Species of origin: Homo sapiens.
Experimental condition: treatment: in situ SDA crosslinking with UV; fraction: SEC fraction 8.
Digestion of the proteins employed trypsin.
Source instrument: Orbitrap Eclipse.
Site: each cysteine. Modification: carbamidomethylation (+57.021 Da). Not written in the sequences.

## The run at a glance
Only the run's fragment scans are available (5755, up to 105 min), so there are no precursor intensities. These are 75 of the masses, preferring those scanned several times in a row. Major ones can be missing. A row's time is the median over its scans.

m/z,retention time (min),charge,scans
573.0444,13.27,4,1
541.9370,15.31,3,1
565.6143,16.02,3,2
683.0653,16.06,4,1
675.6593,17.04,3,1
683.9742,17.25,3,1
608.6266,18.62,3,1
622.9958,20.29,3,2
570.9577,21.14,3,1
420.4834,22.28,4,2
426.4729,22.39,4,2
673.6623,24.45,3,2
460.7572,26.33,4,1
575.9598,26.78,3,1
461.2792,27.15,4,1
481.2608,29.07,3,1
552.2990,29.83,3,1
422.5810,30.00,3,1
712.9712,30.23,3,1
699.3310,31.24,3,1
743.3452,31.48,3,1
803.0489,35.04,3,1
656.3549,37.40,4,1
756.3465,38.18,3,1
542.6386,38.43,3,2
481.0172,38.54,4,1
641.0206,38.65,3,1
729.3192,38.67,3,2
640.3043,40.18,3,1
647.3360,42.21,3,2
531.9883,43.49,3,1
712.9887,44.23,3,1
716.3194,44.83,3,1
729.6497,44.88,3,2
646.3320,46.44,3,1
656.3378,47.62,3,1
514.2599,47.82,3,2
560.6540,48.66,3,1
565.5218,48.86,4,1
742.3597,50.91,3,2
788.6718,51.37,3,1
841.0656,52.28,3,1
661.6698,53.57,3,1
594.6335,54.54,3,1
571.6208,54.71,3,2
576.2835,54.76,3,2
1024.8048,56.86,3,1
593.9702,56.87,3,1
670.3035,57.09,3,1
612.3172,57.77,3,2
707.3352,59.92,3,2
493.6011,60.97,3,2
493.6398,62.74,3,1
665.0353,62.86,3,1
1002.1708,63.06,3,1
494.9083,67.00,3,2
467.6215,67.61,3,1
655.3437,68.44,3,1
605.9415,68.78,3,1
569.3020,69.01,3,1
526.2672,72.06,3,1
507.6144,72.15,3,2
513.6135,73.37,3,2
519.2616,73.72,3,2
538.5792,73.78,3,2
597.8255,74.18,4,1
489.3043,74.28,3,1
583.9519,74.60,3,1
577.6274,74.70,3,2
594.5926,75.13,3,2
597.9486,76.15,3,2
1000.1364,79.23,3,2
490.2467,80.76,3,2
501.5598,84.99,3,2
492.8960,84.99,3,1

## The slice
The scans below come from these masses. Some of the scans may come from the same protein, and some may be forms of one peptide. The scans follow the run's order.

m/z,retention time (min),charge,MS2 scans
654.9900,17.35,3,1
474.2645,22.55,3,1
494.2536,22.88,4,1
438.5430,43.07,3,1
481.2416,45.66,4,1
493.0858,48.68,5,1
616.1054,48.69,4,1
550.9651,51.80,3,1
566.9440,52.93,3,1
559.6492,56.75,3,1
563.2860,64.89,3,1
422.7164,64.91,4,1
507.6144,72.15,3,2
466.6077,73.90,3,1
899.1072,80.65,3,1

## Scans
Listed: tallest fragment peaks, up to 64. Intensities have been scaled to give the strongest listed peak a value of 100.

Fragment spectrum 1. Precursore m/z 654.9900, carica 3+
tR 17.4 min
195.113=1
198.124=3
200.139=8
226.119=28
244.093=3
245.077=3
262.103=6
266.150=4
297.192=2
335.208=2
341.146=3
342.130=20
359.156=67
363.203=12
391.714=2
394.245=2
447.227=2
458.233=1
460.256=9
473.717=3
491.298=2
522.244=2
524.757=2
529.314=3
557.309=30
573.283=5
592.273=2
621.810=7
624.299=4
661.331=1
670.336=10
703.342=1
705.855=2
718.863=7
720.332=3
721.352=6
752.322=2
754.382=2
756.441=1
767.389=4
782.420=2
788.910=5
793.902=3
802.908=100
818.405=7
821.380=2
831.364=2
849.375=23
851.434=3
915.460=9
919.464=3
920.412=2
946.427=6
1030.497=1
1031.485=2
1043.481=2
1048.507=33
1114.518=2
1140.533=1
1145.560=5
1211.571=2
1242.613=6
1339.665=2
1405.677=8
Assigned peaks: 195.113 -> int PP | 198.124 -> int PQ-CO | 200.139 -> b2 | 226.119 -> int PQ | 244.093 -> y2-H2O | 245.077 -> y2-NH3 | 262.103 -> y2 | 266.150 -> b6-NH3++ | 297.192 -> b3 | 341.146 -> y3-H2O | 342.130 -> y3-NH3 | 359.156 -> y3 | 363.203 -> int PPPA | 394.245 -> b4 | 460.256 -> int PPPPA | 491.298 -> b5 | 524.757 -> b11++ | 557.309 -> int PPPPPA | 573.283 -> b12++ | 621.810 -> b13++ | 624.299 -> y6 | 661.331 -> b14-H2O++ | 670.336 -> b14++ | 703.342 -> y7-H2O | 718.863 -> b15++ | 721.352 -> y7 | 767.389 -> b16++ | 793.902 -> b17-H2O++ | 802.908 -> b17++ | 818.405 -> y8 | 851.434 -> b18++ | 915.460 -> y9 | 919.464 -> b10 | 1030.497 -> b11-H2O | 1031.485 -> b11-NH3 | 1048.507 -> b11 | 1145.560 -> b12 | 1242.613 -> b13 | 1339.665 -> b14
Proposed peptide: AKPPPGGGEQEPPPPPAPQD
Conf.: 99%
Next best: n/a
From: 26S proteasome non-ATPase regulatory subunit 3 (PSMD3, O43242)

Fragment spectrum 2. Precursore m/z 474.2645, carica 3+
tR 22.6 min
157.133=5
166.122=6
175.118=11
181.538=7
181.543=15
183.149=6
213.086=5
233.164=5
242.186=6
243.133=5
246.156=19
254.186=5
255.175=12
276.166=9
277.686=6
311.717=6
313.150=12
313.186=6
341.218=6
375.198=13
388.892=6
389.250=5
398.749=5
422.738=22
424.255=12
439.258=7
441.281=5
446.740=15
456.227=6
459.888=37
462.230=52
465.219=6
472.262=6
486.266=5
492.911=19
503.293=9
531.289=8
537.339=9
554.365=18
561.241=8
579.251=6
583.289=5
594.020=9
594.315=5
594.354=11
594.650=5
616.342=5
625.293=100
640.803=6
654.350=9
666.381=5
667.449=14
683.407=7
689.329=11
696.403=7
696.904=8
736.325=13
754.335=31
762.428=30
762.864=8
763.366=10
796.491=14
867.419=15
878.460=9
Assigned peaks: 175.118 -> y1 | 242.186 -> b2 | 243.133 -> int LE | 246.156 -> y2 | 277.686 -> b5++ | 313.150 -> y5++ | 313.186 -> int AIQ | 375.198 -> y3 | 398.749 -> b7++ | 441.281 -> int KAIQ | 462.230 -> y4 | 537.339 -> b5-NH3 | 554.365 -> b5 | 625.293 -> y5 | 654.350 -> y11++ | 667.449 -> b6 | 736.325 -> y6-H2O | 754.335 -> y6 | 796.491 -> b7 | 867.419 -> y7
Proposed peptide: IKAIQLEYSEAR
Conf.: 98%
Next best: n/a
From: 26S proteasome non-ATPase regulatory subunit 3 (PSMD3, O43242)

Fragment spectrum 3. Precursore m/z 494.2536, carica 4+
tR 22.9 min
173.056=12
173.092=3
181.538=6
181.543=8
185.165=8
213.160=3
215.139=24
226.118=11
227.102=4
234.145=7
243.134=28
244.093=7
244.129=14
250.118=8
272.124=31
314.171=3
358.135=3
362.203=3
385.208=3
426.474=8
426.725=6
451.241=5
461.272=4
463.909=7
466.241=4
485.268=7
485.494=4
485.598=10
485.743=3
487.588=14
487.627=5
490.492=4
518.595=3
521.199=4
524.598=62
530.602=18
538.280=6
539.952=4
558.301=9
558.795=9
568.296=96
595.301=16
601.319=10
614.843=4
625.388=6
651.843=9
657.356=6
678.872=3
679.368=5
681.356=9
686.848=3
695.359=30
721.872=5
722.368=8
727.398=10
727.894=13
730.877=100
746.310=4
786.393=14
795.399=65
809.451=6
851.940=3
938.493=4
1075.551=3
Assigned peaks: 173.056 -> b2 | 173.092 -> y3-NH3++ | 185.165 -> int VI-CO | 213.160 -> int VI | 215.139 -> int IE-CO | 234.145 -> y2 | 243.134 -> int IE | 244.129 -> a3 | 272.124 -> b3 | 314.171 -> int IEA | 362.203 -> y3 | 385.208 -> b4 | 426.474 -> y15++++ | 426.725 -> y15++++ isotope | 451.241 -> y16++++ | 461.272 -> y4 | 463.909 -> y12+++ | 487.588 -> y13+++ | 530.602 -> y14+++ | 538.280 -> y9++ | 568.296 -> y15+++ | 595.301 -> y10++ | 601.319 -> y16+++ | 651.843 -> y11++ | 681.356 -> y6 | 686.848 -> y12-NH3++ | 695.359 -> y12++ | 721.872 -> y13-H2O++ | 722.368 -> y13-NH3++ | 730.877 -> y13++ | 786.393 -> y14-H2O++ | 795.399 -> y14++ | 809.451 -> y7 | 851.940 -> y15++ | 938.493 -> y8 | 1075.551 -> y9
Proposed peptide: DGVIEASINHEKGYVQSK
Conf.: 99%
Next best: n/a
From: 26S proteasome non-ATPase regulatory subunit 3 (PSMD3, O43242)

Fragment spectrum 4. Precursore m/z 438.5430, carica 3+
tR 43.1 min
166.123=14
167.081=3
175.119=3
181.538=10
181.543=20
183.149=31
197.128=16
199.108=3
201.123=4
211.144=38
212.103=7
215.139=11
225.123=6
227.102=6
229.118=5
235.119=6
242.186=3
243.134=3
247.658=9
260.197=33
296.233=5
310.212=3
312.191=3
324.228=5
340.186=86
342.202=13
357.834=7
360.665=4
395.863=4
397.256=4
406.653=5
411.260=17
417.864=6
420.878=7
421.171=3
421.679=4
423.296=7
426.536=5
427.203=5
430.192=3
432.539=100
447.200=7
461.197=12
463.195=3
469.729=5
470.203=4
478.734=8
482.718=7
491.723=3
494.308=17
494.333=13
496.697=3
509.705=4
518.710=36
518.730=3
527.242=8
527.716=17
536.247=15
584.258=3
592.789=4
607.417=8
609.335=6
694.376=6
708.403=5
Assigned peaks: no ion series assigned
Proposed peptide: unidentified

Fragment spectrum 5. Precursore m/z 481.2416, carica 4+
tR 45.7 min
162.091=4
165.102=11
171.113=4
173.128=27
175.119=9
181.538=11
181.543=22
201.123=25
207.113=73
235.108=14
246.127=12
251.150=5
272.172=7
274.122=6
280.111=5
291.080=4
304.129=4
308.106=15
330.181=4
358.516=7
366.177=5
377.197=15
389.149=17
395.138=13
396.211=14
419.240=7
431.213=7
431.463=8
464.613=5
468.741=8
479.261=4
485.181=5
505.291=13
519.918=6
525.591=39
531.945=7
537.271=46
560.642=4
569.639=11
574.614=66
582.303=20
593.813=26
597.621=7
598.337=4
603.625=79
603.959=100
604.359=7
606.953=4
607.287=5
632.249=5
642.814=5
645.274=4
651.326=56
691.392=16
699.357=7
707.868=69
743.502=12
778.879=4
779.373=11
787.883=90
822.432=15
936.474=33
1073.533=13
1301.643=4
Assigned peaks: 173.128 -> a2 | 175.119 -> y1 | 201.123 -> b2 | 207.113 -> int SF-CO | 235.108 -> int SF | 246.127 -> int CL-CO | 251.150 -> int IH | 274.122 -> int CL | 280.111 -> int FC-CO | 308.106 -> int FC | 330.181 -> b3-H2O | 358.516 -> y9+++ | 366.177 -> int DIH | 377.197 -> y3 | 389.149 -> int CLD | 395.138 -> int SFC | 396.211 -> y10+++ | 431.213 -> y14++++ | 431.463 -> y14++++ isotope | 468.741 -> y8++ | 479.261 -> int LDIH | 505.291 -> y4 | 525.591 -> y13+++ | 537.271 -> y9++ | 574.614 -> y14+++ | 593.813 -> y10++ | 603.625 -> y15+++ | 603.959 -> y15+++ isotope | 604.359 -> y5 | 642.814 -> y11-NH3++ | 651.326 -> y11++ | 691.392 -> y6 | 699.357 -> y12-NH3++ | 707.868 -> y12++ | 778.879 -> y13-H2O++ | 779.373 -> y13-NH3++ | 787.883 -> y13++ | 822.432 -> y7 | 936.474 -> y8 | 1073.533 -> y9 | 1301.643 -> y11
Proposed peptide: ISFCLDIHNMSVKAMR
Conf.: 99%
Next best: n/a
From: 26S proteasome non-ATPase regulatory subunit 3 (PSMD3, O43242)

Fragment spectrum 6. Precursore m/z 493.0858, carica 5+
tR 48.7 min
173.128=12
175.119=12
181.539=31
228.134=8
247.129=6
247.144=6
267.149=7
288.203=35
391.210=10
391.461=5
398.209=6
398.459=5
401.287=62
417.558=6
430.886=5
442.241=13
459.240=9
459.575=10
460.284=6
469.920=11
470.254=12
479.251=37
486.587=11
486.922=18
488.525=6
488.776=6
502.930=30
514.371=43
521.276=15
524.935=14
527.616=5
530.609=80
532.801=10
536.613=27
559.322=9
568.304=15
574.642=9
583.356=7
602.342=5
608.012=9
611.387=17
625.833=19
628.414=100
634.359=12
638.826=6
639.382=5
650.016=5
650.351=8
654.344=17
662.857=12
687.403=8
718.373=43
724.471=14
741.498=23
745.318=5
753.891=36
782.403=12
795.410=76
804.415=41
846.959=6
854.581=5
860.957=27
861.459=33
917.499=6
Assigned peaks: 175.119 -> y1 | 228.134 -> int LN | 288.203 -> y2 | 401.287 -> y3 | 417.558 -> b11+++ | 479.251 -> b13+++ | 502.930 -> b14+++ | 514.371 -> y4 | 532.801 -> b9++ | 536.613 -> b15+++ | 611.387 -> y5-NH3 | 625.833 -> b11++ | 628.414 -> y5 | 639.382 -> b6-NH3 | 650.016 -> b18+++ | 650.351 -> b18+++ isotope | 654.344 -> b12++ | 718.373 -> b13++ | 724.471 -> y6-NH3 | 741.498 -> y6 | 753.891 -> b14++ | 795.410 -> b15-H2O++ | 804.415 -> b15++ | 854.581 -> y7 | 860.957 -> b16++ | 861.459 -> b16++ isotope | 917.499 -> b17++
Proposed peptide: LRTATLRHDADGQATLLNLLLR
Conf.: 99%
Next best: n/a
From: 26S proteasome non-ATPase regulatory subunit 3 (PSMD3, O43242)

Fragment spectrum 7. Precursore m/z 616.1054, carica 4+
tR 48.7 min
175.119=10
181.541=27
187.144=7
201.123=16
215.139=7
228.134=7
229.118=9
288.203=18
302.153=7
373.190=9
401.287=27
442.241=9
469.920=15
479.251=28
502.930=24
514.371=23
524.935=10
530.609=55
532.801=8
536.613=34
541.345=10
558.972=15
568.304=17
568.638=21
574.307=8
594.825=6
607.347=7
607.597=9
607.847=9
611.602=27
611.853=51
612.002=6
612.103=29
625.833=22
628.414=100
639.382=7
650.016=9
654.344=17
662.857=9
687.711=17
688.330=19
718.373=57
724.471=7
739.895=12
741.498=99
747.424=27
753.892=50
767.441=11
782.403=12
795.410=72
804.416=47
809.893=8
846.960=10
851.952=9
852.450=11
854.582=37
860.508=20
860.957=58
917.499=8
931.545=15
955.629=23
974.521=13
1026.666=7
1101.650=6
Same neutral mass as scan 6, in a different charge state and at about the same time. The peaks in common include that scan's b18+++, y1, y2, y3, y4, y5, y6 and y7.
Assigned peaks: 175.119 -> y1 | 187.144 -> int TL-CO | 215.139 -> int TL | 228.134 -> int LN | 288.203 -> y2 | 401.287 -> y3 | 479.251 -> b13+++ | 502.930 -> b14+++ | 514.371 -> y4 | 532.801 -> b9++ | 536.613 -> b15+++ | 574.307 -> b16+++ | 611.602 -> precursor-H2O++++ | 611.853 -> precursor-NH3++++ | 612.002 -> b17+++ | 612.103 -> precursor-NH3++++ isotope | 625.833 -> b11++ | 628.414 -> y5 | 639.382 -> b6-NH3 | 650.016 -> b18+++ | 654.344 -> b12++ | 687.711 -> b19+++ | 718.373 -> b13++ | 724.471 -> y6-NH3 | 741.498 -> y6 | 753.892 -> b14++ | 795.410 -> b15-H2O++ | 804.416 -> b15++ | 851.952 -> b16-H2O++ | 852.450 -> b16-NH3++ | 854.582 -> y7 | 860.957 -> b16++ | 917.499 -> b17++ | 955.629 -> y8 | 974.521 -> b18++ | 1026.666 -> y9
Proposed peptide: LRTATLRHDADGQATLLNLLLR
Conf.: 99%
Next best: n/a
From: 26S proteasome non-ATPase regulatory subunit 3 (PSMD3, O43242)

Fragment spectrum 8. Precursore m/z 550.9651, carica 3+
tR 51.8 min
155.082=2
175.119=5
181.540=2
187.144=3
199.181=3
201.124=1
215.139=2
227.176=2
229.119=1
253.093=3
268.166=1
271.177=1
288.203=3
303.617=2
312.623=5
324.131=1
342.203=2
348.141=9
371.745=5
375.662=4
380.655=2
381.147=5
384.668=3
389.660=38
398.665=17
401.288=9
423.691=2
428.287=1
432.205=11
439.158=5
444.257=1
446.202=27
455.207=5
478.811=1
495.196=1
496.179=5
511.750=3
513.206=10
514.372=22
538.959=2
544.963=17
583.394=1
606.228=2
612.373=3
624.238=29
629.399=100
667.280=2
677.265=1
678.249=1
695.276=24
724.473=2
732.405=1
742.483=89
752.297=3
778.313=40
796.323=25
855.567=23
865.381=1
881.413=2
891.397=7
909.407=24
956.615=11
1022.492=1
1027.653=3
Relative to scan 7, this peptide measures about 810.52 Da lighter. Shared peaks include that scan's y1, y2, y3 and y4.
Assigned peaks: 175.119 -> y1 | 187.144 -> int TL-CO | 199.181 -> int LL-CO | 201.124 -> int LN[+0.9840]-CO | 215.139 -> int TL | 227.176 -> int LL | 229.119 -> int LN[+0.9840] | 253.093 -> b2 | 271.177 -> y2-NH3 | 288.203 -> y2 | 303.617 -> b6-H2O++ | 312.623 -> b6++ | 324.131 -> b3 | 342.203 -> int LLN[+0.9840] | 348.141 -> b7++ | 371.745 -> y6++ | 389.660 -> b8-H2O++ | 398.665 -> b8++ | 401.288 -> y3 | 428.287 -> y7++ | 439.158 -> b4 | 446.202 -> b9-H2O++ | 455.207 -> b9++ | 478.811 -> y8++ | 496.179 -> b5 | 511.750 -> b10++ | 514.372 -> y4 | 544.963 -> precursor-H2O+++ | 606.228 -> b6-H2O | 612.373 -> y5-NH3 | 624.238 -> b6 | 629.399 -> y5 | 667.280 -> a7 | 677.265 -> b7-H2O | 678.249 -> b7-NH3 | 695.276 -> b7 | 742.483 -> y6 | 778.313 -> b8-H2O | 796.323 -> b8 | 855.567 -> y7 | 881.413 -> a9 | 891.397 -> b9-H2O | 909.407 -> b9 | 956.615 -> y8 | 1022.492 -> b10 | 1027.653 -> y9
Proposed peptide: HDADGQATLLN[+0.9840]LLLR
Conf.: 99%
Next best: n/a
From: 26S proteasome non-ATPase regulatory subunit 3 (PSMD3, O43242)

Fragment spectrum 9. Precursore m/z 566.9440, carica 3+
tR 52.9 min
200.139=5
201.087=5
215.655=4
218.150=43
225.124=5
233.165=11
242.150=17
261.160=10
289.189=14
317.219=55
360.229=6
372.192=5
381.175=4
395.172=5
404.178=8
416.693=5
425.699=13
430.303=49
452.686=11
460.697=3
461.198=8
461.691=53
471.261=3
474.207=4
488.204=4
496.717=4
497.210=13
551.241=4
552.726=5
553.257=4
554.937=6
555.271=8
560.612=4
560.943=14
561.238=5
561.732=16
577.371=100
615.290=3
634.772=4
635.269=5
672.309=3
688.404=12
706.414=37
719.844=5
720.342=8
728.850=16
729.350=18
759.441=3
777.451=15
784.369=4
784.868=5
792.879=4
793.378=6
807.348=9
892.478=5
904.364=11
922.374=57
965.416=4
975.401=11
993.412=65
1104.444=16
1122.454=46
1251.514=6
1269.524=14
Assigned peaks: 200.139 -> y2-H2O | 201.087 -> int AE | 215.655 -> y4++ | 218.150 -> y2 | 225.124 -> b2-NH3 | 233.165 -> int FI-CO | 242.150 -> b2 | 261.160 -> int FI | 289.189 -> y5++ | 317.219 -> y3 | 360.229 -> int FIV | 430.303 -> y4 | 560.943 -> precursor-H2O+++ | 577.371 -> y5 | 688.404 -> y6-H2O | 706.414 -> y6 | 720.342 -> y13-H2O++ | 759.441 -> y7-H2O | 777.451 -> y7 | 784.369 -> y14-H2O++ | 784.868 -> y14-H2O++ isotope | 793.378 -> y14++ | 807.348 -> b7 | 892.478 -> y8 | 904.364 -> b8-H2O | 922.374 -> b8 | 965.416 -> a9 | 975.401 -> b9-H2O | 993.412 -> b9 | 1104.444 -> b10-H2O | 1122.454 -> b10 | 1251.514 -> b11-H2O | 1269.524 -> b11
Proposed peptide: LQLDSPEDAEFIVAK + an aluminium ion in place of three protons (+23.958 Da) (site open)
Conf.: 90%
Next best: n/a
From: 26S proteasome non-ATPase regulatory subunit 3 (PSMD3, O43242)

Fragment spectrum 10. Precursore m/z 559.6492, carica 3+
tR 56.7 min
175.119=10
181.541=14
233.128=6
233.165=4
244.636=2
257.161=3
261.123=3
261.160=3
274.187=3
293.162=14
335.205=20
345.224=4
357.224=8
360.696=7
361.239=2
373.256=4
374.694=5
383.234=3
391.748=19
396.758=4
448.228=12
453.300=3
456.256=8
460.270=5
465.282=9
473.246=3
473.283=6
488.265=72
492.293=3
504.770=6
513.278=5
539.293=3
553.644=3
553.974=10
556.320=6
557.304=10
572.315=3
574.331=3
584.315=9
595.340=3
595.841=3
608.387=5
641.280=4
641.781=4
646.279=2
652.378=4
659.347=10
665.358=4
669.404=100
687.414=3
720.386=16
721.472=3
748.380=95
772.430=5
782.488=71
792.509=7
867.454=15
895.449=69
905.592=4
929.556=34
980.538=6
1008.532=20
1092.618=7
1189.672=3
Assigned peaks: 175.119 -> y1 | 233.128 -> int PY-CO | 233.165 -> int FL-CO | 244.636 -> b4++ | 257.161 -> y2-NH3 | 261.123 -> int PY | 261.160 -> int FL | 274.187 -> y2 | 293.162 -> b5++ | 335.205 -> y6++ | 345.224 -> y3 | 357.224 -> b3 | 374.694 -> b6++ | 383.234 -> y7-NH3++ | 391.748 -> y7++ | 448.228 -> b7++ | 456.256 -> y4-NH3 | 460.270 -> a4 | 465.282 -> y8++ | 473.283 -> y4 | 488.265 -> b4 | 504.770 -> b8++ | 539.293 -> y5-NH3 | 553.644 -> precursor-H2O+++ | 553.974 -> precursor-NH3+++ | 556.320 -> y5 | 595.340 -> y10++ | 595.841 -> y10++ isotope | 652.378 -> y6-NH3 | 669.404 -> y6 | 720.386 -> a6 | 748.380 -> b6 | 782.488 -> y7 | 867.454 -> a7 | 895.449 -> b7 | 929.556 -> y8 | 980.538 -> a8 | 1008.532 -> b8 | 1092.618 -> y9 | 1189.672 -> y10
Proposed peptide: RSLMPYFLLT[-18.0106]QAVR
Conf.: 80%
Next best: n/a
From: 26S proteasome non-ATPase regulatory subunit 3 (PSMD3, O43242), if the peptide is right

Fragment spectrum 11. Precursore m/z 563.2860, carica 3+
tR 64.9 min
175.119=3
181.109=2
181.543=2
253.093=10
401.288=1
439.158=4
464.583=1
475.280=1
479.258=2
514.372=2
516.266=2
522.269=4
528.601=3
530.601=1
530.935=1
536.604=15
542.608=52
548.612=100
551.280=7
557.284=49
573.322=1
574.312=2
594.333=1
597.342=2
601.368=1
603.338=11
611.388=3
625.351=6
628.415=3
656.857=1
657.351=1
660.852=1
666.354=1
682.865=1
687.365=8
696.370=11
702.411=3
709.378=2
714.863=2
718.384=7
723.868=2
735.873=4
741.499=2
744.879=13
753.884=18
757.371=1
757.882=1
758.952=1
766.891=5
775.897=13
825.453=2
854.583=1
Assigned peaks: no ion series assigned
Proposed peptide: no confident match

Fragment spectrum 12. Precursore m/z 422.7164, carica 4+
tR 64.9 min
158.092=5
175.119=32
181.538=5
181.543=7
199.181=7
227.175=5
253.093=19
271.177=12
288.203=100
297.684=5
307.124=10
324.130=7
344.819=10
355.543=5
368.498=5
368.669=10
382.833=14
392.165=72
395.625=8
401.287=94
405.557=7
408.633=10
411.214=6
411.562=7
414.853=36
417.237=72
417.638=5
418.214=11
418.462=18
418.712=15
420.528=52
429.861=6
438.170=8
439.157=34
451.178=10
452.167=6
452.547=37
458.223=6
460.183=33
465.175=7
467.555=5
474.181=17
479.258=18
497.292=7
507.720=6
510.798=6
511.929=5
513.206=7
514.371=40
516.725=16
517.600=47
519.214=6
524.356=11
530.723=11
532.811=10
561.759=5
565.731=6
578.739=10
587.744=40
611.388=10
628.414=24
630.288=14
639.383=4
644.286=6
Assigned peaks: no ion series assigned
Proposed peptide: unassigned

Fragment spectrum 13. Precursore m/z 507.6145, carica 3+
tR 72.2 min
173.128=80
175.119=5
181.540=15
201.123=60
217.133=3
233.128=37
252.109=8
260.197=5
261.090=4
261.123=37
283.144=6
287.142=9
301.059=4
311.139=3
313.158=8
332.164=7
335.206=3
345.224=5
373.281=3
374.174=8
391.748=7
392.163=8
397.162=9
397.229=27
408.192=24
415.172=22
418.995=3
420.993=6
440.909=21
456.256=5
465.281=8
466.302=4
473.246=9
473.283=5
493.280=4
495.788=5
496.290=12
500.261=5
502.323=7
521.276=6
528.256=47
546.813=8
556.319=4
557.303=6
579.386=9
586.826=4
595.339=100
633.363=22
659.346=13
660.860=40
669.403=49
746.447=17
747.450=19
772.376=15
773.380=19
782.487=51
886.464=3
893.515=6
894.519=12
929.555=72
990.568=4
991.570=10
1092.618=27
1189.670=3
Assigned peaks: 173.128 -> a2 | 175.119 -> y1 | 201.123 -> b2 | 233.128 -> int PY-CO | 261.123 -> int PY | 283.144 -> int YF-CO | 311.139 -> int YF | 332.164 -> b3 | 335.206 -> y6++ | 345.224 -> y3 | 391.748 -> y7++ | 392.163 -> int MPY | 397.229 -> y10+++ | 408.192 -> int PYF | 440.909 -> y11+++ | 456.256 -> y4-NH3 | 465.281 -> y8++ | 473.283 -> y4 | 521.276 -> int PYFL | 546.813 -> y9++ | 556.319 -> y5 | 586.826 -> y10-NH3++ | 595.339 -> y10++ | 660.860 -> y11++ | 669.403 -> y6 | 782.487 -> y7 | 929.555 -> y8 | 1092.618 -> y9 | 1189.670 -> y10
Proposed peptide: SLMPYFLLT[-18.0106]QAVR
Conf.: 60%
Next best: n/a
From: 26S proteasome non-ATPase regulatory subunit 3 (PSMD3, O43242), if the peptide is right

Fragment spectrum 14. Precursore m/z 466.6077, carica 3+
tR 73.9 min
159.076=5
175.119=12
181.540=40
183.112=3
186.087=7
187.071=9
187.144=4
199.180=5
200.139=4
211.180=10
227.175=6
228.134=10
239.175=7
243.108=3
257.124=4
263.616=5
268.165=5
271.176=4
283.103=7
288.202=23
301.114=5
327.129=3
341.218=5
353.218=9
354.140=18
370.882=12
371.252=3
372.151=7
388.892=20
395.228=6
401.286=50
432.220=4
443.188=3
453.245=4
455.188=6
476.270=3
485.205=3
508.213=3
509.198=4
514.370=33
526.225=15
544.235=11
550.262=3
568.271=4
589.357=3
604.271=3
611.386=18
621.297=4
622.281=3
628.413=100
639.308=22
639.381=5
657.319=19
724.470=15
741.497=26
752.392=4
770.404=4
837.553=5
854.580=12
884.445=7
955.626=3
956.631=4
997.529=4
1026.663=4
Against scan 7, the neutral mass is about 1063.59 Da lighter. Shared peaks include scan 7's y2, y3, y4, y5, y6, y7, y8 and y9.
Assigned peaks: 159.076 -> a2 | 175.119 -> y1 | 186.087 -> int GQ | 187.071 -> b2 | 199.180 -> int LL-CO | 200.139 -> int LN-CO | 227.175 -> int LL | 228.134 -> int LN | 257.124 -> int GQA | 271.176 -> y2-NH3 | 288.202 -> y2 | 301.114 -> int DGQ | 341.218 -> int LLN | 354.140 -> b4-H2O | 371.252 -> y6++ | 372.151 -> b4 | 401.286 -> y3 | 443.188 -> b5 | 514.370 -> y4 | 526.225 -> b6-H2O | 544.235 -> b6 | 611.386 -> y5-NH3 | 628.413 -> y5 | 639.308 -> b7-H2O | 657.319 -> b7 | 724.470 -> y6-NH3 | 741.497 -> y6 | 752.392 -> b8-H2O | 770.404 -> b8 | 837.553 -> y7-NH3 | 854.580 -> y7 | 884.445 -> b9 | 955.626 -> y8 | 956.631 -> y8 isotope | 997.529 -> b10 | 1026.663 -> y9
Proposed peptide: ADGQATLLNLLLR
Conf.: 99%
Next best: n/a
From: 26S proteasome non-ATPase regulatory subunit 3 (PSMD3, O43242)

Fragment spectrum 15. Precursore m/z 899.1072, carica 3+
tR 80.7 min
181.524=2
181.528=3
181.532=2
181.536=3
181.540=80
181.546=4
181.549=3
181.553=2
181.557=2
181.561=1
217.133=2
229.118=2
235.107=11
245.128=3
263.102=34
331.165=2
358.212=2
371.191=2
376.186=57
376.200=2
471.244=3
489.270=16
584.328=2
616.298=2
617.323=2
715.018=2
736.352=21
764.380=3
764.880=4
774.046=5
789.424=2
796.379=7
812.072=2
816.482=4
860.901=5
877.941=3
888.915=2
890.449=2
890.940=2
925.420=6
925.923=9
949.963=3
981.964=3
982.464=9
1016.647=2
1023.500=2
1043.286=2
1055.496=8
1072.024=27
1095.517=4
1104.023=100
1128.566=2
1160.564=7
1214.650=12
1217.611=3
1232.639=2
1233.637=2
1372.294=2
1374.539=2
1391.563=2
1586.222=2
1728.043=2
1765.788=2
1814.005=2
Assigned peaks: 217.133 -> int PF-CO | 229.118 -> int DL | 235.107 -> a2 | 245.128 -> int PF | 263.102 -> b2 | 358.212 -> int LPF | 376.186 -> b3 | 489.270 -> b4 | 616.298 -> int PFLEE | 764.380 -> y13-CH4SO++ | 764.880 -> y13-CH4SO++ isotope | 774.046 -> y19+++ | 796.379 -> y13++ | 816.482 -> y6 | 860.901 -> y14++ | 925.420 -> y15++ | 925.923 -> y15++ isotope | 949.963 -> y16-CH4SO++ | 981.964 -> y16++ | 1023.500 -> y17-CH4SO++ | 1055.496 -> y17++ | 1072.024 -> y18-CH4SO++ | 1095.517 -> y18-NH3++ | 1104.023 -> y18++ | 1128.566 -> y19-CH4SO++ | 1160.564 -> y19++ | 1232.639 -> y10 | 1233.637 -> y10 isotope
Proposed peptide: DFLLPFLEEPM[+15.9949]DTEADLQFRPR
Conf.: 90%
Next best: n/a
From: 26S proteasome non-ATPase regulatory subunit 3 (PSMD3, O43242)

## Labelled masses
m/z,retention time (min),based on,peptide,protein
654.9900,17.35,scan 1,AKPPPGGGEQEPPPPPAPQD,PSMD3
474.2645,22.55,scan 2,IKAIQLEYSEAR,PSMD3
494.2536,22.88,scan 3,DGVIEASINHEKGYVQSK,PSMD3
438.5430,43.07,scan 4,unassigned,-
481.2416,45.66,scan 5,ISFCLDIHNMSVKAMR,PSMD3
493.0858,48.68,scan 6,LRTATLRHDADGQATLLNLLLR,PSMD3
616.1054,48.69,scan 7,LRTATLRHDADGQATLLNLLLR,PSMD3
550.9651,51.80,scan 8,HDADGQATLLN[+0.9840]LLLR,PSMD3
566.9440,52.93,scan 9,"LQLDSPEDAEFIVAK plus an aluminium ion in place of three protons (+23.958 Da), site not determined",PSMD3
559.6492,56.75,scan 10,RSLMPYFLLT[-18.0106]QAVR (uncertain),"PSMD3, if the peptide is right"
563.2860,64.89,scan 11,unassigned,-
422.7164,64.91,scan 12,unassigned,-
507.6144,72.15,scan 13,SLMPYFLLT[-18.0106]QAVR (uncertain),"PSMD3, if the peptide is right"
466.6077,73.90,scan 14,ADGQATLLNLLLR,PSMD3
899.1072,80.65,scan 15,DFLLPFLEEPM[+15.9949]DTEADLQFRPR,PSMD3

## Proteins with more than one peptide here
- Scans 1, 2, 3, 5, 6, 7, 8, 9, 14 and 15: 9 peptides of 26S proteasome non-ATPase regulatory subunit 3 (PSMD3, O43242). These scans cover residues 15-34, 129-150, 235-256, 295-306, 426-440, 444-461 and 480-495 of its 534 residues. Scans 10 and 13 may belong here too.